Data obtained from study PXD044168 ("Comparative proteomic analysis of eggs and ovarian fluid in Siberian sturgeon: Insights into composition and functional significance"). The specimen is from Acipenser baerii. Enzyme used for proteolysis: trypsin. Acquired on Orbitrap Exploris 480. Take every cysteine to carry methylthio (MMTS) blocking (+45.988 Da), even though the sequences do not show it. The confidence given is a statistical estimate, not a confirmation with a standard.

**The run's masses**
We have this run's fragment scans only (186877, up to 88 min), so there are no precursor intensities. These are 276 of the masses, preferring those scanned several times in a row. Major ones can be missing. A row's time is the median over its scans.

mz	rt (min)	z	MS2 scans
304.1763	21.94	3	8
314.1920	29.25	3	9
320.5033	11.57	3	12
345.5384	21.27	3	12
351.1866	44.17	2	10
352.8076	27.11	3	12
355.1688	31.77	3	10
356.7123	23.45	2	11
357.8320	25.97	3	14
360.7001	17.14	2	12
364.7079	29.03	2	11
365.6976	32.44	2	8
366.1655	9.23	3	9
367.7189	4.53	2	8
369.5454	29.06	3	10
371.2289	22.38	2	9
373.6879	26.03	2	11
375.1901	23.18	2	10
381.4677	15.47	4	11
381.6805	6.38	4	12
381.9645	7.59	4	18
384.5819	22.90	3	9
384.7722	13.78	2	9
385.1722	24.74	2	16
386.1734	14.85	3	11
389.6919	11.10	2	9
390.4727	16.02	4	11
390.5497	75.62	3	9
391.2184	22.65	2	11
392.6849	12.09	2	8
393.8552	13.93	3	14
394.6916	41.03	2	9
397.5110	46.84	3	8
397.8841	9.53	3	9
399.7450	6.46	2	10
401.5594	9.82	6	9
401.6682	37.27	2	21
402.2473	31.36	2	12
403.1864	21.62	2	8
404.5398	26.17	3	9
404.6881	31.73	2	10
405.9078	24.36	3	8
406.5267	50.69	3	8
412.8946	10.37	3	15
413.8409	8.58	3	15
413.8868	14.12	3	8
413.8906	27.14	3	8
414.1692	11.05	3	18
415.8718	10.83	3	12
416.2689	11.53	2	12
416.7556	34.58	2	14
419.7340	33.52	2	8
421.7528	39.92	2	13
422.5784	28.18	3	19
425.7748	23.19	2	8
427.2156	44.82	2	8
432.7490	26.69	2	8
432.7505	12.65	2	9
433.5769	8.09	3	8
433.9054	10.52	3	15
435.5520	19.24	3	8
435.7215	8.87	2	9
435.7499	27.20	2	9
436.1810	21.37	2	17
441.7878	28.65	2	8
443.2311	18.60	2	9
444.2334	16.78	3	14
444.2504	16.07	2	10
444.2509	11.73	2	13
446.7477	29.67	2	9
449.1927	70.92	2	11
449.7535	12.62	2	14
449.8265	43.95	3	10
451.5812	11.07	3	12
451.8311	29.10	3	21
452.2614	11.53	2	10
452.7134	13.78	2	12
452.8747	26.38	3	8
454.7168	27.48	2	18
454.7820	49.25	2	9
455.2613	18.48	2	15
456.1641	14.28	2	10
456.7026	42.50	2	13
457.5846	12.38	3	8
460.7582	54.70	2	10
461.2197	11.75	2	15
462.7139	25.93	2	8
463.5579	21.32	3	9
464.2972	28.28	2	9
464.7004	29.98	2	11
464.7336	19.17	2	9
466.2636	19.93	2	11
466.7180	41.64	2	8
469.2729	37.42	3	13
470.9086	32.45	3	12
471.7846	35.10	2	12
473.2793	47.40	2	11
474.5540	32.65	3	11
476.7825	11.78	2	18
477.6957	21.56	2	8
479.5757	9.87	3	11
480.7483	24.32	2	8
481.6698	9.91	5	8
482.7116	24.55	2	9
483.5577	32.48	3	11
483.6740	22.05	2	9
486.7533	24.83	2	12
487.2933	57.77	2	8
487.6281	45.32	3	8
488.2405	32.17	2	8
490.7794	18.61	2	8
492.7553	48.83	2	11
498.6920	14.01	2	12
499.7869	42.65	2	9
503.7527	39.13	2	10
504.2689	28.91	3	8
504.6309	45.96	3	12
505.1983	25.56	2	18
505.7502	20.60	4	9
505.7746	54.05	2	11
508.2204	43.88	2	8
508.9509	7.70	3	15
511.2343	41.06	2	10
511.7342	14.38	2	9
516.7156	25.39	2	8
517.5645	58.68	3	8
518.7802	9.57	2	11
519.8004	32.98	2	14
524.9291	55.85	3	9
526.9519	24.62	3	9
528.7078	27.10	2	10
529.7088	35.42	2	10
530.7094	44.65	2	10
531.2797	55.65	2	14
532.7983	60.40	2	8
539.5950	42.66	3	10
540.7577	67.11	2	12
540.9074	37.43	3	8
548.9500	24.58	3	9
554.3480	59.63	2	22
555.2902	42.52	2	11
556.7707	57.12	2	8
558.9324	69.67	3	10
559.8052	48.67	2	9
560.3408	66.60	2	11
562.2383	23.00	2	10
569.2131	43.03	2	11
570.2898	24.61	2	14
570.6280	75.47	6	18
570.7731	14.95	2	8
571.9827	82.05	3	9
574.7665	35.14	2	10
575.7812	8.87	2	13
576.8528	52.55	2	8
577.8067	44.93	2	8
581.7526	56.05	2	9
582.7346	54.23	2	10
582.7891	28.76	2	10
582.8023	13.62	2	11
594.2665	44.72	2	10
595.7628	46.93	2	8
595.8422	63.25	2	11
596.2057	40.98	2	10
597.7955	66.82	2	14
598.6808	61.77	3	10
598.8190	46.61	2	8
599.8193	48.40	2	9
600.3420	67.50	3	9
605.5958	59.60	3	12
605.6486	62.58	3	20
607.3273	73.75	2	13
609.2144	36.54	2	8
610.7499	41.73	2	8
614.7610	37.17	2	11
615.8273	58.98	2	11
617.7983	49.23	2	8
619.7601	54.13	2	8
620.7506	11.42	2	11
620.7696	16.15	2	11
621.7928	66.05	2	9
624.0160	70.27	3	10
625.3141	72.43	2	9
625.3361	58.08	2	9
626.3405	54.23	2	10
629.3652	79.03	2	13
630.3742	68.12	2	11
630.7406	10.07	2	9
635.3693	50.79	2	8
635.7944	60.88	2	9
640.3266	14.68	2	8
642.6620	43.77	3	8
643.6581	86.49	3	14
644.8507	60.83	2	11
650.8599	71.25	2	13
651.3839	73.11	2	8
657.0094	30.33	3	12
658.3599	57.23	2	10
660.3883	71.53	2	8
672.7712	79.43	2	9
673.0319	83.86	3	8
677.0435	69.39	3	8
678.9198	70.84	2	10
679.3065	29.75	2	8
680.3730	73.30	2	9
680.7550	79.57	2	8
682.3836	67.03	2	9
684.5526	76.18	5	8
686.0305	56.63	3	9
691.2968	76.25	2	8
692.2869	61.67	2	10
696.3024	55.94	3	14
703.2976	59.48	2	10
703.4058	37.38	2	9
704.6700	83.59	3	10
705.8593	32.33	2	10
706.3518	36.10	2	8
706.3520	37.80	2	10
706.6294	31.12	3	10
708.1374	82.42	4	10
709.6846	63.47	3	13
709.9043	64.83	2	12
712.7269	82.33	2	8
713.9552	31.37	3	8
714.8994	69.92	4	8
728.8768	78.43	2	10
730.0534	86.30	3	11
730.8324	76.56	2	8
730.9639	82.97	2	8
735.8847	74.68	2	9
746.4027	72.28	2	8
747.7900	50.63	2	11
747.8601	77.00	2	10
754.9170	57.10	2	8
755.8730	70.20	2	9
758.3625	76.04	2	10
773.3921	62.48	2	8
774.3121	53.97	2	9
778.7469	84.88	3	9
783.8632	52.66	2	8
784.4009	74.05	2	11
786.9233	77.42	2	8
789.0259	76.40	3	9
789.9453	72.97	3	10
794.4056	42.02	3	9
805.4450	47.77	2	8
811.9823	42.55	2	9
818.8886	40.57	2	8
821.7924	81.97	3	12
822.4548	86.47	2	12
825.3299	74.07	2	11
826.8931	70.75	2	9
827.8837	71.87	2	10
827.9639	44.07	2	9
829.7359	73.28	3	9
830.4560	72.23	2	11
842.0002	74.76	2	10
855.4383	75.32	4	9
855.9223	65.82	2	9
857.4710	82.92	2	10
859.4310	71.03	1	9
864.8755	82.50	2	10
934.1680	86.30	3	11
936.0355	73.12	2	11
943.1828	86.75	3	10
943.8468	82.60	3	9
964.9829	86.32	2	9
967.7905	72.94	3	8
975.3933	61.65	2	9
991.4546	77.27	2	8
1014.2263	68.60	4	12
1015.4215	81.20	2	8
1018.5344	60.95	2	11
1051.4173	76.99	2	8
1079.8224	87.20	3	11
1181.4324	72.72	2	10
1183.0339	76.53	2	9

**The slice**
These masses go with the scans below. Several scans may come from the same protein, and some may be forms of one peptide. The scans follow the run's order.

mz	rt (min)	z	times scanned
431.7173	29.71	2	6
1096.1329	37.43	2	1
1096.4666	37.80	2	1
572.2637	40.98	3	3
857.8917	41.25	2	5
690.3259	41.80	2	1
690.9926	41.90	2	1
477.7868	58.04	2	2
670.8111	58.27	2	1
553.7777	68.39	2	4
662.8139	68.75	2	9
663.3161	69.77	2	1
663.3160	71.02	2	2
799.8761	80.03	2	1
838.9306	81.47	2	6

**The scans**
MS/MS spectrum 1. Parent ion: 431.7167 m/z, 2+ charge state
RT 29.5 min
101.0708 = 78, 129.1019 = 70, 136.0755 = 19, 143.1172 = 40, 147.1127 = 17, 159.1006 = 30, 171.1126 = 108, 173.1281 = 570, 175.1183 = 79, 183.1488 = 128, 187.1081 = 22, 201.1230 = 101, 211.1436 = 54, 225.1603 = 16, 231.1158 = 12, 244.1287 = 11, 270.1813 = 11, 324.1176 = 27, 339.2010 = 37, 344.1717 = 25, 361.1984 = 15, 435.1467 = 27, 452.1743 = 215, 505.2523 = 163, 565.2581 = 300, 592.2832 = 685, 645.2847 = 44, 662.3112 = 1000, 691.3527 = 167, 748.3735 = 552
Identified fragments: 175.1183: y1; 324.1176: y2; 452.1743: y3; 565.2581: y4; 662.3112: y5; 201.1230: b2; 435.1467: y3-17; 645.2847: y5-17; 173.1281: a2; 270.1813: a3; 183.1488: internal PL-28; 211.1436: internal PL; 339.2010: internal PLQ; 101.0708: imm Q
ID: TVPLQCR 99%

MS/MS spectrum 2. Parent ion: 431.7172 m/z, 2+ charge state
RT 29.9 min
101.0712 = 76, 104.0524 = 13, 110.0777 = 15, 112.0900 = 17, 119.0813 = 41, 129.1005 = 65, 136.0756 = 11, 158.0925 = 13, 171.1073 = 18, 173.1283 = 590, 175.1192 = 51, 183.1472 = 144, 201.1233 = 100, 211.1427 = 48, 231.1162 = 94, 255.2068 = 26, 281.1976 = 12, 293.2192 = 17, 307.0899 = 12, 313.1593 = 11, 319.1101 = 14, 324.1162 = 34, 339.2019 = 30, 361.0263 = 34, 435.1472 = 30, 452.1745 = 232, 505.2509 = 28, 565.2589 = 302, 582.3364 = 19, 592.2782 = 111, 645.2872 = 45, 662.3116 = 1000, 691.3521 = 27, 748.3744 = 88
Same precursor as scan 1 and at about the same time. The peaks in common include that scan's b2, y1, y2, y3, y4 and y5.
Identified fragments: 175.1192: y1; 324.1162: y2; 452.1745: y3; 565.2589: y4; 662.3116: y5; 201.1233: b2; 158.0925: y1-17; 307.0899: y2-17; 435.1472: y3-17; 645.2872: y5-17; 173.1283: a2; 211.1427: internal PL; 339.2019: internal PLQ; 101.0712: imm Q
ID: TVPLQCR 99%

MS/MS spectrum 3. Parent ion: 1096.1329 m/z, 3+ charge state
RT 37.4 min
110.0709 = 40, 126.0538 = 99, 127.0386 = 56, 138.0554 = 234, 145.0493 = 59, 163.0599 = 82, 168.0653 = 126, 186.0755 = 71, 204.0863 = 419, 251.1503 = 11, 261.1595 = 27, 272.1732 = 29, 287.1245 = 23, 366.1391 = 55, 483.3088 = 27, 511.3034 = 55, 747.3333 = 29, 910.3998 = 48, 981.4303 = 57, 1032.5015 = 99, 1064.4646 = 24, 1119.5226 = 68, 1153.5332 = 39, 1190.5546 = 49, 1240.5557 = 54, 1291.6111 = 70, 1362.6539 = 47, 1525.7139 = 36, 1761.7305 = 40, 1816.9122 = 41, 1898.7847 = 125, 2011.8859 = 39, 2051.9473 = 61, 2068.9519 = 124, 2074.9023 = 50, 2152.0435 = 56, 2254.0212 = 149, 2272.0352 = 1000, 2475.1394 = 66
Identified fragments: 272.1732: y2; 261.1595: b2; 511.3034: b4; 747.3333: b6; 910.3998: b7; 981.4303: b8; 1153.5332: b10; 1240.5557: b11; 1064.4646: b9-18; 483.3088: a4; 138.0554: HexNAc fragment; 168.0653: HexNAc-2H2O; 186.0755: HexNAc-H2O; 204.0863: HexNAc; 366.1391: HexHexNAc; 2068.9519: Y0; 2272.0352: Y1; 2475.1394: Y2; 251.1503: internal IH; 110.0709: imm H
ID: LFIHSCYATASPASN[Glycan:HexNAc2Hex5]STPR selected as M+1 90%

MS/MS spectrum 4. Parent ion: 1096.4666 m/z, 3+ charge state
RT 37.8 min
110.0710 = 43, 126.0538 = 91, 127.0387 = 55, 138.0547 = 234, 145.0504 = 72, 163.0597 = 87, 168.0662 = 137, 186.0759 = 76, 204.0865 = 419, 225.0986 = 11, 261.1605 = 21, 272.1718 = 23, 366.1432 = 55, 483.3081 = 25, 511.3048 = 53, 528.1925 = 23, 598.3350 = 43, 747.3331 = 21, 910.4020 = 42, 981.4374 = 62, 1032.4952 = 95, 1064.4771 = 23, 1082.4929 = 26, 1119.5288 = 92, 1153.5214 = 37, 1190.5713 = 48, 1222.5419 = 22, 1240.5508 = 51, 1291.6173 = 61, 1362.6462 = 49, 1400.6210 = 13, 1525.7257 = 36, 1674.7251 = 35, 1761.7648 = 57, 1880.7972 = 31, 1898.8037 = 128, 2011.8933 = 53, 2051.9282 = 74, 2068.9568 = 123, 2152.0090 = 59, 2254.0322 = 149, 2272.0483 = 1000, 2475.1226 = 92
Identified fragments: 272.1718: y2; 261.1605: b2; 511.3048: b4; 598.3350: b5; 747.3331: b6; 910.4020: b7; 981.4374: b8; 1082.4929: b9; 1153.5214: b10; 1240.5508: b11; 1064.4771: b9-18; 1222.5419: b11-18; 483.3081: a4; 138.0547: HexNAc fragment; 168.0662: HexNAc-2H2O; 186.0759: HexNAc-H2O; 204.0865: HexNAc; 366.1432: HexHexNAc; 528.1925: Hex2HexNAc; 2068.9568: Y0; 2272.0483: Y1; 2475.1226: Y2; 225.0986: internal HS; 110.0710: imm H
ID: LFIHSCYATASPASN[Glycan:HexNAc2Hex5]STPR selected as M+2 90%

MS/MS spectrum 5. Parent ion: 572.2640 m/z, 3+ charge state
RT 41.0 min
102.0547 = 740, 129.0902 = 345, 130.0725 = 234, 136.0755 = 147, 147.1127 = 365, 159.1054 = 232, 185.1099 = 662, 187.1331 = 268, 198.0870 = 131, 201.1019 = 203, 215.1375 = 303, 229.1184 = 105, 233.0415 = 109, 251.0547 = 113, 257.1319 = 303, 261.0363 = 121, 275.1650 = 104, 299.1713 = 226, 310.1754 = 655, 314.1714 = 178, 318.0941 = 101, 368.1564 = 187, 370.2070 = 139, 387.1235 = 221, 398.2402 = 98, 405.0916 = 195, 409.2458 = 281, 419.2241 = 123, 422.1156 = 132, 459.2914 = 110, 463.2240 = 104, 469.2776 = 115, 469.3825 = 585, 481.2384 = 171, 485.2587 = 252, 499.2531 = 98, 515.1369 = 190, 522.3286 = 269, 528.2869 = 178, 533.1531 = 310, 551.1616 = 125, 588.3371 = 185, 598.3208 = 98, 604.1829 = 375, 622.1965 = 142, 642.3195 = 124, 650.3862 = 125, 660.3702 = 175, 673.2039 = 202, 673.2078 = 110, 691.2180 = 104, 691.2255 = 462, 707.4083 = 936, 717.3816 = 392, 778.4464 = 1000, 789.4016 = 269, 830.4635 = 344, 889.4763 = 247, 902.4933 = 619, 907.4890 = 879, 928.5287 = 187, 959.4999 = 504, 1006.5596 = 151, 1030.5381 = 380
Identified fragments: 147.1127: y1; 310.1754: y2; 409.2458: y3; 522.3286: y4; 650.3862: y5; 707.4083: y6; 778.4464: y7; 907.4890: y8; 1006.5596: y9; 551.1616: b5; 622.1965: b6; 889.4763: y8-18; 261.0363: b2-18; 405.0916: b4-18; 533.1531: b5-18; 604.1829: b6-18; 691.2180: b7-18; 102.0547: a1; 251.0547: a2; 229.1184: internal VE; 299.1713: internal GQL; 370.2070: internal AGQL; 398.2402: internal GQLV; 422.1156: internal CGSQ; 136.0755: imm Y
ID: ECGSQASVEAGQLVYK 99%

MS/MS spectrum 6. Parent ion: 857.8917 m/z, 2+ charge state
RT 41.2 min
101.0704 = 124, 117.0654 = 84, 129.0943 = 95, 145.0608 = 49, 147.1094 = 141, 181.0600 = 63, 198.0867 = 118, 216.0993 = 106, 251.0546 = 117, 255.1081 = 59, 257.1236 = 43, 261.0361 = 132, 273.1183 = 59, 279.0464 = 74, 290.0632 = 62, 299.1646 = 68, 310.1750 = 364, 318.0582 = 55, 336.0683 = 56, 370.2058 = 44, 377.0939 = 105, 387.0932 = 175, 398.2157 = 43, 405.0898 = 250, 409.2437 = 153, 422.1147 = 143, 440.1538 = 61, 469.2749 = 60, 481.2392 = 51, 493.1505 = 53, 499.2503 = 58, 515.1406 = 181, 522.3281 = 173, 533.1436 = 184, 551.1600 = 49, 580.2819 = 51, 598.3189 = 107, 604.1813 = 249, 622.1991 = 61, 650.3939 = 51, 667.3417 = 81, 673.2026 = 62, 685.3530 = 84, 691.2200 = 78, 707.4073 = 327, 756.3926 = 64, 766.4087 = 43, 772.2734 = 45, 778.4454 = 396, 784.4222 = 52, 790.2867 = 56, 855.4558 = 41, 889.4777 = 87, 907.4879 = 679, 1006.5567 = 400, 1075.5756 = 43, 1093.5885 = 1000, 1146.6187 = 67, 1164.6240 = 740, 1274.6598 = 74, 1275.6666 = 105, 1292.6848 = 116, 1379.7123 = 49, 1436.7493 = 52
The same neutral mass as scan 5, at another charge and at about the same time. Recurring here: scan 5's b6, y2, y3, y4, y6, y7, y8 and y9.
Identified fragments: 310.1750: y2; 409.2437: y3; 522.3281: y4; 707.4073: y6; 778.4454: y7; 907.4879: y8; 1006.5567: y9; 1093.5885: y10; 1164.6240: y11; 1292.6848: y12; 1379.7123: y13; 1436.7493: y14; 279.0464: b2; 336.0683: b3; 551.1600: b5; 622.1991: b6; 889.4777: y8-18; 1075.5756: y10-18; 1146.6187: y11-18; 1275.6666: y12-17; 261.0361: b2-18; 318.0582: b3-18; 405.0898: b4-18; 533.1436: b5-18; 604.1813: b6-18; 691.2200: b7-18; 790.2867: b8-18; 251.0546: a2; 117.0654: internal GS-28; 145.0608: internal GS; 198.0867: internal SQ-18; 216.0993: internal SQ; 255.1081: internal GSQ-18; 257.1236: internal AGQ; 273.1183: internal GSQ; 370.2058: internal AGQL; 422.1147: internal CGSQ; 101.0704: imm Q
ID: ECGSQASVEAGQLVYK 99%

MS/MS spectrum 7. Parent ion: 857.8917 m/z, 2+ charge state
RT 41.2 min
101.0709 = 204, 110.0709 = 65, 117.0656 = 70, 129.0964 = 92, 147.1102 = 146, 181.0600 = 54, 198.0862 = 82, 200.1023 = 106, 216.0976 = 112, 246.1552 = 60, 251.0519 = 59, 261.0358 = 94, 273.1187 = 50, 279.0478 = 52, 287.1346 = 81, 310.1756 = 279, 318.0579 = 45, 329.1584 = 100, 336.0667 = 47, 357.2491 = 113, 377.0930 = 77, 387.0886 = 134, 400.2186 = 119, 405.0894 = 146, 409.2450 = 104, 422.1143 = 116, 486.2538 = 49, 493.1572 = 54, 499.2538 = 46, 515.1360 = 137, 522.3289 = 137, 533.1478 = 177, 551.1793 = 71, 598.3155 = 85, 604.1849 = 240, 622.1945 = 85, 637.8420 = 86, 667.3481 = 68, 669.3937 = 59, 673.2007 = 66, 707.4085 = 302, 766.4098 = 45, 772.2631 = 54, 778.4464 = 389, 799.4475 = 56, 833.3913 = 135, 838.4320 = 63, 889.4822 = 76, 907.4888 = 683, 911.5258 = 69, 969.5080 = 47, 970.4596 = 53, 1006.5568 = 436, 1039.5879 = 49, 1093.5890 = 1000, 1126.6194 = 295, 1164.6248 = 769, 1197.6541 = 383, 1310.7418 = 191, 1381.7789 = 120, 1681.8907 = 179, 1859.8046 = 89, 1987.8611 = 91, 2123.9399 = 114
Same precursor as scan 6 and at about the same time. The peaks in common include that scan's y3, y4, y6, y7, y8, y9, y10 and y11.
Identified fragments: 147.1102: y1; 310.1756: y2; 409.2450: y3; 522.3289: y4; 707.4085: y6; 778.4464: y7; 907.4888: y8; 1006.5568: y9; 1093.5890: y10; 1164.6248: y11; 279.0478: b2; 336.0667: b3; 622.1945: b6; 889.4822: y8-18; 637.8420: y12-18^2; 261.0358: b2-18; 318.0579: b3-18; 405.0894: b4-18; 533.1478: b5-18; 604.1849: b6-18; 251.0519: a2; 198.0862: internal SQ-18; 200.1023: internal QA; 216.0976: internal SQ; 273.1187: internal GSQ; 287.1346: internal SQA; 422.1143: internal CGSQ; 101.0709: imm Q
ID: ECGSQASVEAGQLVYK 99%

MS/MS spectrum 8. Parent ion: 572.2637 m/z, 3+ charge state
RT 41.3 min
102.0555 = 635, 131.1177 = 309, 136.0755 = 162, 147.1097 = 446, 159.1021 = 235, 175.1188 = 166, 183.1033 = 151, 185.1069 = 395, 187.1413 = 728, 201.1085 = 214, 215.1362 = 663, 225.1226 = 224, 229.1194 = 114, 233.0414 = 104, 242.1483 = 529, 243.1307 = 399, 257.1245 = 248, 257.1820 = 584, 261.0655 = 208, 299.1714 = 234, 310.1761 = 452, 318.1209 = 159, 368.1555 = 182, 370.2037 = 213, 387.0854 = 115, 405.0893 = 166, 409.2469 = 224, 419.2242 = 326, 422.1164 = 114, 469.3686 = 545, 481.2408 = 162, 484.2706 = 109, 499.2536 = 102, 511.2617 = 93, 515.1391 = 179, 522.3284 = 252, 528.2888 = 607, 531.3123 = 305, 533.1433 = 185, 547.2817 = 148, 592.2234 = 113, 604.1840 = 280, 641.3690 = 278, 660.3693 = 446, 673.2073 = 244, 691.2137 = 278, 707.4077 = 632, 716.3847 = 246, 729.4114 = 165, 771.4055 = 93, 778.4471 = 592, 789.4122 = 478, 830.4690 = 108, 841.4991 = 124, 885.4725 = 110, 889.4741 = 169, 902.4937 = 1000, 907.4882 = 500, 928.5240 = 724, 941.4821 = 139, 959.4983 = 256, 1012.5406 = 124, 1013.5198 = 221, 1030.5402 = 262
The same neutral mass as scan 6, in a different charge state and at about the same time. Recurring here: scan 6's y2, y3, y4, y6, y7 and y8.
Identified fragments: 310.1761: y2; 409.2469: y3; 522.3284: y4; 707.4077: y6; 778.4471: y7; 907.4882: y8; 889.4741: y8-18; 405.0893: b4-18; 533.1433: b5-18; 604.1840: b6-18; 691.2137: b7-18; 102.0555: a1; 257.1245: internal AGQ; 299.1714: internal GQL; 422.1164: internal CGSQ; 136.0755: imm Y
ID: ECGSQASVEAGQLVYK 90%

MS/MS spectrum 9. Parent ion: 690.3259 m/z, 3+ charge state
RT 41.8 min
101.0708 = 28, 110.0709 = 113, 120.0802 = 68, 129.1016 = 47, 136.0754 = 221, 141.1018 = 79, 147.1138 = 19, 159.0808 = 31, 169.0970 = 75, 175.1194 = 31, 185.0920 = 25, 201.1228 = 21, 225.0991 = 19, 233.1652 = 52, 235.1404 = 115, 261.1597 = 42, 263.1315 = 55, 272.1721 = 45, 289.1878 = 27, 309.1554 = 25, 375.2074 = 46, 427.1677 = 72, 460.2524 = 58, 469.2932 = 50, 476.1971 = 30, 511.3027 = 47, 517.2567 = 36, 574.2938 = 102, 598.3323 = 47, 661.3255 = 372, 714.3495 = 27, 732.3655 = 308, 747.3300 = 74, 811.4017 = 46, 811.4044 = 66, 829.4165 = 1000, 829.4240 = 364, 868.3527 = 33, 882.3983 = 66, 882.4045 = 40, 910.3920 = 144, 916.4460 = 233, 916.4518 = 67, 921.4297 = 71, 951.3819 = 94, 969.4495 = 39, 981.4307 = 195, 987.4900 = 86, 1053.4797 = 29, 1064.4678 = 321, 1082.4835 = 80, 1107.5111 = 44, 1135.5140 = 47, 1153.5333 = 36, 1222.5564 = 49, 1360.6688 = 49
Identified fragments: 175.1194: y1; 272.1721: y2; 460.2524: y4; 574.2938: y5; 661.3255: y6; 732.3655: y7; 829.4165: y8; 916.4460: y9; 987.4900: y10; 261.1597: b2; 511.3027: b4; 598.3323: b5; 747.3300: b6; 910.3920: b7; 981.4307: b8; 1082.4835: b9; 1153.5333: b10; 714.3495: y7-18; 811.4044: y8-18; 1064.4678: b9-18; 1135.5140: b10-18; 233.1652: a2; 882.3983: a7; 141.1018: internal PA-28; 169.0970: internal PA; 185.0920: internal SP; 225.0991: internal HS; 110.0709: imm H; 120.0802: imm F; 136.0754: imm Y
ID: LFIHSCYATASPASNSTPR 99%

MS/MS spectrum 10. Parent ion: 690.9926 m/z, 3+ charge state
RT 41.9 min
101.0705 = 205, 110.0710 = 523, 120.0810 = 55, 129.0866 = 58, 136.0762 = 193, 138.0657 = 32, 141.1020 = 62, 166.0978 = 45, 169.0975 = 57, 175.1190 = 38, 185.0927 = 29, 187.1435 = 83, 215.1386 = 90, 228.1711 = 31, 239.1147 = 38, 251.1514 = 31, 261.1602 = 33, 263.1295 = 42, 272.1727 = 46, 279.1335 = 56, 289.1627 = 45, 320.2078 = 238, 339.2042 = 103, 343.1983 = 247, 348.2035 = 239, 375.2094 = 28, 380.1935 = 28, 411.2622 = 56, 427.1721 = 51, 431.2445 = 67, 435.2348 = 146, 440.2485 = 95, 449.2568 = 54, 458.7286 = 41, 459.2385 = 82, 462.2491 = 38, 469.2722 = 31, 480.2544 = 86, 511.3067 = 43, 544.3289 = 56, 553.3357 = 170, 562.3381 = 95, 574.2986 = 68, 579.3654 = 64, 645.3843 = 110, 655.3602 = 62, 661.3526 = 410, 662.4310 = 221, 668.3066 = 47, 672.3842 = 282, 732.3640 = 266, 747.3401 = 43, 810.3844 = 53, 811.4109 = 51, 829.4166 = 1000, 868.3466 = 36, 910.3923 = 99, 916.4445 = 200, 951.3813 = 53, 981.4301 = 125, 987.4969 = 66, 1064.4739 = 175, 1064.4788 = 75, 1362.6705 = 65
Identified fragments: 175.1190: y1; 272.1727: y2; 574.2986: y5; 732.3640: y7; 829.4166: y8; 916.4445: y9; 458.7286: y9^2; 987.4969: y10; 261.1602: b2; 511.3067: b4; 747.3401: b6; 910.3923: b7; 981.4301: b8; 279.1335: y5-17^2; 811.4109: y8-18; 1064.4739: b9-18; 141.1020: internal PA-28; 169.0975: internal PA; 185.0927: internal SP; 251.1514: internal IH; 110.0710: imm H; 120.0810: imm F; 136.0762: imm Y
ID: LFIHSCYATASPASNSTPR selected as M+2 99%

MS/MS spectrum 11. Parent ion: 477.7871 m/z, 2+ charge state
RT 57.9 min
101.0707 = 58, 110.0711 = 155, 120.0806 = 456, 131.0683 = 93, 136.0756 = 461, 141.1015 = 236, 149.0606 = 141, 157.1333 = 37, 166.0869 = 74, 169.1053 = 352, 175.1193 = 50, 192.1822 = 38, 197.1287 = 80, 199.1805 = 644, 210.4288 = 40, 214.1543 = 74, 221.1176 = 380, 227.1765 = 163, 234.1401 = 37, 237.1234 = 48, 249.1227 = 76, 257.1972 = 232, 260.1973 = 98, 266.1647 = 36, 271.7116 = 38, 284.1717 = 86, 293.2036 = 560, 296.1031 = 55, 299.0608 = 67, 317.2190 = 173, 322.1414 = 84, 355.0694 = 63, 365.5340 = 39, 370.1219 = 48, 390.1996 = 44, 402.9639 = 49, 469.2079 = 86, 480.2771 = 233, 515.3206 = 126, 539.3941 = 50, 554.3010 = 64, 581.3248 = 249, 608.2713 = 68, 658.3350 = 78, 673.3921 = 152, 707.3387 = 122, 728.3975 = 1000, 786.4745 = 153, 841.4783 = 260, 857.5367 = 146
Identified fragments: 260.1973: y2; 317.2190: y3; 480.2771: y4; 581.3248: y5; 728.3975: y6; 841.4783: y7; 227.1765: b2; 199.1805: a2; 249.1227: internal FT; 322.1414: internal TYG; 469.2079: internal FTYG; 120.0806: imm F; 136.0756: imm Y
ID: LLFTYGLK 99%

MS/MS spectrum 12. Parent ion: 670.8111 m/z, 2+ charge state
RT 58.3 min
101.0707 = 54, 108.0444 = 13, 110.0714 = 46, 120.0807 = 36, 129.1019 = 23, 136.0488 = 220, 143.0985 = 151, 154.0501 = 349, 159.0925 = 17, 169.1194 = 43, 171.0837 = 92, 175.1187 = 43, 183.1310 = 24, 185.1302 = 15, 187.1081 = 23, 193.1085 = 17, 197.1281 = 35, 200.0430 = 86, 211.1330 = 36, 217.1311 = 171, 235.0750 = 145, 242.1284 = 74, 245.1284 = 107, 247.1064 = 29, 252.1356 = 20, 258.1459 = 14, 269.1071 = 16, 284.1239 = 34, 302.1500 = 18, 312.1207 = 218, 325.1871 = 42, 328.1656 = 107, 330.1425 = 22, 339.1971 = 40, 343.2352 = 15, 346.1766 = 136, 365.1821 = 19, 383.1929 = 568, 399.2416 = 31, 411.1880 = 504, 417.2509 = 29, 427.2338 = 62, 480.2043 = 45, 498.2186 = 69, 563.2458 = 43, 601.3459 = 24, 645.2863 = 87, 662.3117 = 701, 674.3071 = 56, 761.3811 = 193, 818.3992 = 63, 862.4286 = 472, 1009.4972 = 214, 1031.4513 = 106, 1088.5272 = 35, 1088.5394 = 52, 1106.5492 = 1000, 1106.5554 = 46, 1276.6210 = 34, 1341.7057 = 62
Identified fragments: 175.1187: y1; 662.3117: y5; 761.3811: y6; 862.4286: y7; 1009.4972: y8; 1106.5492: y9; 235.0750: b2; 645.2863: y5-17; 1088.5394: y9-18; 197.1281: internal VP; 245.1284: internal PF; 328.1656: internal PFT-18; 346.1766: internal PFT; 101.0707: imm Q; 120.0807: imm F
ID: SM[Oxidation]PFTVPLQCR 98%

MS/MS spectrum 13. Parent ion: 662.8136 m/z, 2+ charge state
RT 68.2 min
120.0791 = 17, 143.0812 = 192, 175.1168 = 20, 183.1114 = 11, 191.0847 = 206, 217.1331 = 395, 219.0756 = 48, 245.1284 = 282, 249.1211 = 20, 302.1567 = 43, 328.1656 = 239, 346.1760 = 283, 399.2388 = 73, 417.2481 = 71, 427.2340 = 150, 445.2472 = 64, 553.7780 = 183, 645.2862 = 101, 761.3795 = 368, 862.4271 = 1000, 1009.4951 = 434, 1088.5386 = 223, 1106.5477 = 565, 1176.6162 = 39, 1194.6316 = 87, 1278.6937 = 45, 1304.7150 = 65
Compared with scan 12, this peptide measures about 16.00 Da lighter. Recurring here: scan 12's y1, y6, y7, y8 and y9.
Identified fragments: 175.1168: y1; 761.3795: y6; 862.4271: y7; 1009.4951: y8; 1106.5477: y9; 553.7780: y9^2; 645.2862: y5-17; 1088.5386: y9-18; 191.0847: a2; 217.1331: internal PF-28; 245.1284: internal PF; 249.1211: internal FT; 328.1656: internal PFT-18; 346.1760: internal PFT; 445.2472: internal PFTV; 120.0791: imm F
ID: SMPFTVPLQCR 95%

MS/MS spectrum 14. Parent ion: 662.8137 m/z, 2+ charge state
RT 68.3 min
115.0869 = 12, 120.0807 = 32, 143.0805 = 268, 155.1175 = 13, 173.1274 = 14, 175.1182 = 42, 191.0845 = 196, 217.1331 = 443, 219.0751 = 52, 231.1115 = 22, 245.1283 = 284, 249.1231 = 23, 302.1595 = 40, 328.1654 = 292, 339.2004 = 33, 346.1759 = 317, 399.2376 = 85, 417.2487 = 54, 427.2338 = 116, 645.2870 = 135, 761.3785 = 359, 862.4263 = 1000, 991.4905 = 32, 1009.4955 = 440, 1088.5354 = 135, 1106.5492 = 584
Same precursor as scan 13 and at about the same time. Shared peaks include scan 13's y1, y6, y7, y8 and y9.
Identified fragments: 175.1182: y1; 761.3785: y6; 862.4263: y7; 1009.4955: y8; 1106.5492: y9; 645.2870: y5-17; 991.4905: y8-18; 1088.5354: y9-18; 191.0845: a2; 217.1331: internal PF-28; 231.1115: internal FT-18; 245.1283: internal PF; 249.1231: internal FT; 328.1654: internal PFT-18; 339.2004: internal PLQ; 346.1759: internal PFT; 120.0807: imm F
ID: SMPFTVPLQCR 95%

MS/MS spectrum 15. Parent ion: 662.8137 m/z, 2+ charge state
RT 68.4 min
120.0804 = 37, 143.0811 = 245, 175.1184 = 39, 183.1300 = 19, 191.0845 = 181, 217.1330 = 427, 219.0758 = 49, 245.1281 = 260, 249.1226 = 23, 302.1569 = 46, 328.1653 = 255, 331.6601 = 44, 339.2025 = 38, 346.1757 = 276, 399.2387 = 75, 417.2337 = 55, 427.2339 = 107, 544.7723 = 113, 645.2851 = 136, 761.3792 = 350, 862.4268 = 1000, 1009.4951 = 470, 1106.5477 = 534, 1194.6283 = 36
The same precursor as scan 14 and at about the same time. Recurring here: that scan's y1, y6, y7, y8 and y9.
Identified fragments: 175.1184: y1; 331.6601: y5^2; 761.3792: y6; 862.4268: y7; 1009.4951: y8; 1106.5477: y9; 645.2851: y5-17; 544.7723: y9-18^2; 191.0845: a2; 217.1330: internal PF-28; 245.1281: internal PF; 249.1226: internal FT; 328.1653: internal PFT-18; 339.2025: internal PLQ; 346.1757: internal PFT; 120.0804: imm F
ID: SMPFTVPLQCR 98%

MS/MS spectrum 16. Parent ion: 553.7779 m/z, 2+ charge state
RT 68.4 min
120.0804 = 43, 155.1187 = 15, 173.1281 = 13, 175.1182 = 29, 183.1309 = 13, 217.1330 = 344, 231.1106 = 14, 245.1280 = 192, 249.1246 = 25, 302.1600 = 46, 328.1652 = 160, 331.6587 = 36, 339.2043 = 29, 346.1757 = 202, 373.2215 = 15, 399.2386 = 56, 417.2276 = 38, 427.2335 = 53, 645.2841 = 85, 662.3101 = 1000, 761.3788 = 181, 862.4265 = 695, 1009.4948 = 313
Compared with scan 13, the neutral mass is about 218.07 Da lighter. Shared peaks include that scan's y1, y6, y7 and y8.
Identified fragments: 175.1182: y1; 662.3101: y5; 331.6587: y5^2; 761.3788: y6; 862.4265: y7; 1009.4948: y8; 245.1280: b2; 346.1757: b3; 645.2841: y5-17; 328.1652: b3-18; 427.2335: b4-18; 217.1330: a2; 231.1106: internal FT-18; 249.1246: internal FT; 339.2043: internal PLQ; 120.0804: imm F
ID: PFTVPLQCR 99%

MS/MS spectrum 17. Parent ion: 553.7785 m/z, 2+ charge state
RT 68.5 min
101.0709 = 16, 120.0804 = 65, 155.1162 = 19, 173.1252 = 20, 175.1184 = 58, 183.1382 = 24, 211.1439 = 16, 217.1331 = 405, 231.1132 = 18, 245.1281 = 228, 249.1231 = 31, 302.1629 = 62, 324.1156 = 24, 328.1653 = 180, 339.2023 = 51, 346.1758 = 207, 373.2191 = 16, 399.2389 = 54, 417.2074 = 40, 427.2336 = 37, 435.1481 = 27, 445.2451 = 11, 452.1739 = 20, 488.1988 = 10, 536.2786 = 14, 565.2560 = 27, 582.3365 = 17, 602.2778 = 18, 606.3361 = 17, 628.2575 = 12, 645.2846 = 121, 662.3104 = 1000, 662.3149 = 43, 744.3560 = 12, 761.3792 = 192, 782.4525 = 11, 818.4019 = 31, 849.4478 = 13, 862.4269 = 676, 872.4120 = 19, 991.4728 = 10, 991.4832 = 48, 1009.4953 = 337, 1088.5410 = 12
Same precursor as scan 16 and at about the same time. Recurring here: that scan's b2, b3, y1, y5, y6, y7 and y8.
Identified fragments: 175.1184: y1; 324.1156: y2; 452.1739: y3; 565.2560: y4; 662.3104: y5; 761.3792: y6; 862.4269: y7; 1009.4953: y8; 245.1281: b2; 346.1758: b3; 445.2451: b4; 435.1481: y3-17; 645.2846: y5-17; 744.3560: y6-17; 991.4832: y8-18; 328.1653: b3-18; 427.2336: b4-18; 217.1331: a2; 211.1439: internal PL; 231.1132: internal FT-18; 249.1231: internal FT; 339.2023: internal PLQ; 488.1988: internal PLQC; 101.0709: imm Q; 120.0804: imm F
ID: PFTVPLQCR 99%

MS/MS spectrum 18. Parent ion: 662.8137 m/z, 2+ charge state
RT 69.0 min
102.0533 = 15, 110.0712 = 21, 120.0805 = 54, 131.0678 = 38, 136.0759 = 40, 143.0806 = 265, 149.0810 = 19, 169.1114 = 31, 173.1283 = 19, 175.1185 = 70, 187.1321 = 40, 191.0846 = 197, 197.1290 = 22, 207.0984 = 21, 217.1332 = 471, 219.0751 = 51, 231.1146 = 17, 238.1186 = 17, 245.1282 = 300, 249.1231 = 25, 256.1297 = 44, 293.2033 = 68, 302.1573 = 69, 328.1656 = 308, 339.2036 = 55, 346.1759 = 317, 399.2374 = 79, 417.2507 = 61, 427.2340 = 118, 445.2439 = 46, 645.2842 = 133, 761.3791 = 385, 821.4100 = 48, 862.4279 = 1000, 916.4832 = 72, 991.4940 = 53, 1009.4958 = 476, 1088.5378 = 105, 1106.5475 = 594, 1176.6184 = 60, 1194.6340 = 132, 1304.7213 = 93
The same precursor as scan 14. Recurring here: that scan's y1, y6, y7, y8 and y9.
Identified fragments: 175.1185: y1; 761.3791: y6; 862.4279: y7; 1009.4958: y8; 1106.5475: y9; 645.2842: y5-17; 1088.5378: y9-18; 191.0846: a2; 197.1290: internal VP; 217.1332: internal PF-28; 231.1146: internal FT-18; 245.1282: internal PF; 249.1231: internal FT; 328.1656: internal PFT-18; 339.2036: internal PLQ; 346.1759: internal PFT; 445.2439: internal PFTV; 120.0805: imm F
ID: SMPFTVPLQCR 95%

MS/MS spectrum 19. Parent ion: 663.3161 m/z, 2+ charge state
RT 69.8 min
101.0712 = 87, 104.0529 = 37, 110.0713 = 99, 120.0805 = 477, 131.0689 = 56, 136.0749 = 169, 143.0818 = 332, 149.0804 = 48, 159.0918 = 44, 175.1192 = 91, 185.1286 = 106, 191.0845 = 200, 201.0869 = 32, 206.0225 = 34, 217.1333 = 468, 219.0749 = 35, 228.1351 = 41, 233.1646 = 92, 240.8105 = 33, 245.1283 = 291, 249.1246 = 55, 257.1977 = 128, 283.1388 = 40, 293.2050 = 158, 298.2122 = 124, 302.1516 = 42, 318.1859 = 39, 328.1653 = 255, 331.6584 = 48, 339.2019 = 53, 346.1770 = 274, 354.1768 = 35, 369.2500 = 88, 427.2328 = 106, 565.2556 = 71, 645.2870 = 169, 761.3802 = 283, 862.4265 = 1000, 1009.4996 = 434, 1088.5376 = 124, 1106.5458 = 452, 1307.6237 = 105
Identified fragments: 175.1192: y1; 565.2556: y4; 331.6584: y5^2; 761.3802: y6; 862.4265: y7; 1009.4996: y8; 1106.5458: y9; 645.2870: y5-17; 1088.5376: y9-18; 191.0845: a2; 217.1333: internal PF-28; 245.1283: internal PF; 249.1246: internal FT; 328.1653: internal PFT-18; 339.2019: internal PLQ; 346.1770: internal PFT; 101.0712: imm Q; 104.0529: imm M; 120.0805: imm F
ID: SMPFTVPLQCR selected as M+1 99%

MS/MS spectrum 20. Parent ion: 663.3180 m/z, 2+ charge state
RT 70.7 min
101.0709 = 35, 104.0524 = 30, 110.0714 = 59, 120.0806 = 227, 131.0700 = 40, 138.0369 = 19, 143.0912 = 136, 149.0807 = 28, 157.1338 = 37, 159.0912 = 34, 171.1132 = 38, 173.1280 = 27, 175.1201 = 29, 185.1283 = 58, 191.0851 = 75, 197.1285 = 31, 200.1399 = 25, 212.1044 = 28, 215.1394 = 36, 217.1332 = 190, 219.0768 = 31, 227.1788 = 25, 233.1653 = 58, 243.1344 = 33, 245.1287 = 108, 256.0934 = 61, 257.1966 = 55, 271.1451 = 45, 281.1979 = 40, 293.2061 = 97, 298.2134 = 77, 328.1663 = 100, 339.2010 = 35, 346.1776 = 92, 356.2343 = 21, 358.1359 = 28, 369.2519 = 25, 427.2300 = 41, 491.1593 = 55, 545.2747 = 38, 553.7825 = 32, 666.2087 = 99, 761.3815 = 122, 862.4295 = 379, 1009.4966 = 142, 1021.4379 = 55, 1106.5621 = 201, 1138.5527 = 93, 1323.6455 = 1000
Identified fragments: 175.1201: y1; 761.3815: y6; 862.4295: y7; 1009.4966: y8; 1106.5621: y9; 553.7825: y9^2; 219.0768: b2; 545.2747: y9-17^2; 191.0851: a2; 328.1663: internal PFT-18; 339.2010: internal PLQ; 346.1776: internal PFT; 101.0709: imm Q; 104.0524: imm M; 120.0806: imm F
ID: SMPFTVPLQCR selected as M+1 99%

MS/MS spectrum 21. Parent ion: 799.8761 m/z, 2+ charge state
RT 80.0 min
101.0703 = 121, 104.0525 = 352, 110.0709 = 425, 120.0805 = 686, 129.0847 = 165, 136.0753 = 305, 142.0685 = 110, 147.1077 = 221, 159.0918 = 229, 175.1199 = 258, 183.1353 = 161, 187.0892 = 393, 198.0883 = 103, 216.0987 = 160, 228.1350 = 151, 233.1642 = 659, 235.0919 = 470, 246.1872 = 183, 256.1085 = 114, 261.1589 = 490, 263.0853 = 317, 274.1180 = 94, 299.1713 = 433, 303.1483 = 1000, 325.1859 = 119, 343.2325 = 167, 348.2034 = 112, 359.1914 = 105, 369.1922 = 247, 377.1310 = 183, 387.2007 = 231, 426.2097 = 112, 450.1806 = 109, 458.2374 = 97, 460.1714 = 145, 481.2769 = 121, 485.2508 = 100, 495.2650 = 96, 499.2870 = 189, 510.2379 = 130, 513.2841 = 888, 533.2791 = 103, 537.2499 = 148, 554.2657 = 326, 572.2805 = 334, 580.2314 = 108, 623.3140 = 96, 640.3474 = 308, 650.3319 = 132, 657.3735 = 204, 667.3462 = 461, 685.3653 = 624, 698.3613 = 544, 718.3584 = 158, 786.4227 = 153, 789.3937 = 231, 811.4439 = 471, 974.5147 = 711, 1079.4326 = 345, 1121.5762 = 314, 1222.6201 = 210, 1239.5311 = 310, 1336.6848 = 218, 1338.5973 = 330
Identified fragments: 303.1483: y2; 513.2841: y4; 698.3613: y6; 811.4439: y7; 974.5147: y8; 1121.5762: y9; 1222.6201: y10; 1336.6848: y11; 263.0853: b2; 377.1310: b3; 460.1714: b4-18; 235.0919: a2; 198.0883: internal NT-18; 216.0987: internal NT; 299.1713: internal LGQ; 348.2034: internal PIH; 101.0703: imm Q; 104.0525: imm M; 110.0709: imm H; 120.0805: imm F; 136.0753: imm Y
ID: MMNTFYLGQPIHF 50%; else MMNTFYIGQPIHF 50%
The sequence fits with Ile and with Leu.

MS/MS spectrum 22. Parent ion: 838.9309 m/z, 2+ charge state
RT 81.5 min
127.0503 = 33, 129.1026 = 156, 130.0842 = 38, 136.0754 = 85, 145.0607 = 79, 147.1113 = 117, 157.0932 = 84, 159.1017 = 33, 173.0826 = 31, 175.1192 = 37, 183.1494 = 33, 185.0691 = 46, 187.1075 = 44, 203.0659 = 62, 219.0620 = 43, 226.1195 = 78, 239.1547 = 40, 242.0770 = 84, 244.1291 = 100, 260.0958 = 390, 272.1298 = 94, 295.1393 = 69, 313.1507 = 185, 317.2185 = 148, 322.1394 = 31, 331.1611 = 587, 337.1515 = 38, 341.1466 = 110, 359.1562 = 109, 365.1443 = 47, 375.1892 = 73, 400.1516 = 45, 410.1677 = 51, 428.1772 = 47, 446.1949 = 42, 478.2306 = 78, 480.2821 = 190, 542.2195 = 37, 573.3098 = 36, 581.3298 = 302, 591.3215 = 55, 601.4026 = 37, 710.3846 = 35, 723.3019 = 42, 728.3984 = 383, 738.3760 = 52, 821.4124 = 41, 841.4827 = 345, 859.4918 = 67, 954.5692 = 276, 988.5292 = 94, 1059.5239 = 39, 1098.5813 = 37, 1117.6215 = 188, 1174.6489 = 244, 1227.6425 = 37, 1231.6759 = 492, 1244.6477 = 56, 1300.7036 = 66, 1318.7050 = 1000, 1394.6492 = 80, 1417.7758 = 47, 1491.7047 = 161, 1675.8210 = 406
Relative to scan 11, the neutral mass is about 722.29 Da heavier. Recurring here: that scan's y3, y4, y5, y6 and y7.
Identified fragments: 147.1113: y1; 317.2185: y3; 480.2821: y4; 581.3298: y5; 728.3984: y6; 841.4827: y7; 954.5692: y8; 1117.6215: y9; 1174.6489: y10; 1231.6759: y11; 1318.7050: y12; 1417.7758: y13; 203.0659: b2; 359.1562: b4; 723.3019: b8; 129.1026: y1-18; 130.0842: y1-17; 710.3846: y6-18; 1300.7036: y12-18; 242.0770: b3-18; 341.1466: b4-18; 428.1772: b5-18; 542.2195: b7-18; 331.1611: a4; 127.0503: internal SG-18; 145.0607: internal SG; 187.1075: internal VS; 226.1195: internal GVS-18; 244.1291: internal GVS; 322.1394: internal TYG; 365.1443: internal SGGY; 136.0754: imm Y
ID: SN[Deamidated]GVSGGYLLFTYGLK 98%

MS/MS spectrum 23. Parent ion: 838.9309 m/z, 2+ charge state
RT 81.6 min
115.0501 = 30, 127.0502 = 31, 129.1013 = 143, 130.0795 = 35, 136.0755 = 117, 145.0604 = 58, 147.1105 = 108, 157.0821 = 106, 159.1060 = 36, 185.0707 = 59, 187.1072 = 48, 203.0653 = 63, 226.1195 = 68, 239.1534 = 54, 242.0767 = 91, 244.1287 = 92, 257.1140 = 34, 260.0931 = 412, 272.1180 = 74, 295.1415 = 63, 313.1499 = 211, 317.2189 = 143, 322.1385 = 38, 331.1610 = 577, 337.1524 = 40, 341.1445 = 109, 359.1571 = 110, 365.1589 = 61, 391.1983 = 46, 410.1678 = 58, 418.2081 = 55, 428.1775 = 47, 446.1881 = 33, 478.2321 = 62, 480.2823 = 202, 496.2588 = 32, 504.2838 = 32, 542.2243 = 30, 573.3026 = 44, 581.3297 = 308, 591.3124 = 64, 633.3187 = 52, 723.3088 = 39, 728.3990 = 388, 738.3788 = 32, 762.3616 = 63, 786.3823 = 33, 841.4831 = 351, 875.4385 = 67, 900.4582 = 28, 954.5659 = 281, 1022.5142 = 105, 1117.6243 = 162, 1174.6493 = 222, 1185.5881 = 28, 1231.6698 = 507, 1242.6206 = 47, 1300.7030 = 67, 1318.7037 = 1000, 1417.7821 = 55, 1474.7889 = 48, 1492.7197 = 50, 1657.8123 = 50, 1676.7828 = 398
The same precursor as scan 22 and at about the same time. The peaks in common include scan 22's y6, y7, y8, y9, y10, y11, y12 and y13.
Identified fragments: 147.1105: y1; 317.2189: y3; 480.2823: y4; 581.3297: y5; 728.3990: y6; 841.4831: y7; 954.5659: y8; 1117.6243: y9; 1174.6493: y10; 1231.6698: y11; 1318.7037: y12; 1417.7821: y13; 1474.7889: y14; 203.0653: b2; 359.1571: b4; 446.1881: b5; 129.1013: y1-18; 1300.7030: y12-18; 242.0767: b3-18; 341.1445: b4-18; 428.1775: b5-18; 542.2243: b7-18; 331.1610: a4; 115.0501: internal GG; 127.0502: internal SG-18; 145.0604: internal SG; 187.1072: internal VS; 226.1195: internal GVS-18; 244.1287: internal GVS; 322.1385: internal TYG; 391.1983: internal GGYL; 136.0755: imm Y
ID: SN[Deamidated]GVSGGYLLFTYGLK 98%

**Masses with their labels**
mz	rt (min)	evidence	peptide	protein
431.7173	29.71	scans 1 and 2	TVPLQCR	Zona pellucida sperm-binding protein 3 (A0AAD8LVY5)
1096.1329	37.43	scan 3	LFIHSCYATASPASN[Glycan:HexNAc2Hex5]STPR selected as M+1	Zona pellucida sperm-binding protein 3 (A0AAD8LVY5)
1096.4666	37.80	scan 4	LFIHSCYATASPASN[Glycan:HexNAc2Hex5]STPR selected as M+2	Zona pellucida sperm-binding protein 3 (A0AAD8LVY5)
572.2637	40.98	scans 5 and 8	ECGSQASVEAGQLVYK	Zona pellucida sperm-binding protein 3 (A0AAD8LVY5)
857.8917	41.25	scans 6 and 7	ECGSQASVEAGQLVYK	Zona pellucida sperm-binding protein 3 (A0AAD8LVY5)
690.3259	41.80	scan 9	LFIHSCYATASPASNSTPR	Zona pellucida sperm-binding protein 3 (A0AAD8LVY5)
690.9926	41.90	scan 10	LFIHSCYATASPASNSTPR selected as M+2	Zona pellucida sperm-binding protein 3 (A0AAD8LVY5)
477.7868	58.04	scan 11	LLFTYGLK	Zona pellucida sperm-binding protein 3 (A0AAD8LVY5)
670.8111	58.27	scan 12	SM[Oxidation]PFTVPLQCR	Zona pellucida sperm-binding protein 3 (A0AAD8LVY5)
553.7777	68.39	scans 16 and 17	PFTVPLQCR	Zona pellucida sperm-binding protein 3 (A0AAD8LVY5)
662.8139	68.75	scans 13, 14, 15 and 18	SMPFTVPLQCR	Zona pellucida sperm-binding protein 3 (A0AAD8LVY5)
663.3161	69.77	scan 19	SMPFTVPLQCR selected as M+1	Zona pellucida sperm-binding protein 3 (A0AAD8LVY5)
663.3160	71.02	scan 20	SMPFTVPLQCR selected as M+1	Zona pellucida sperm-binding protein 3 (A0AAD8LVY5)
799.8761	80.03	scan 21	MMNTFYLGQPIHF (I or L uncertain)	Zona pellucida sperm-binding protein 3 (A0AAD8LVY5)
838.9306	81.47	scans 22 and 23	SN[Deamidated]GVSGGYLLFTYGLK	Zona pellucida sperm-binding protein 3 (A0AAD8LVY5)

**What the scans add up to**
- Scans 1, 2, 3, 4, 5, 6, 7, 8, 9, 10, 11, 12, 13, 14, 15, 16, 17, 18, 19, 20, 21, 22 and 23: 8 peptides of Zona pellucida sperm-binding protein 3 (AOXY_G1256, A0AAD8LVY5, Acipenser oxyrinchus). These scans cover residues 312-343, 360-370, 415-427 and 440-458 of its 1456 residues.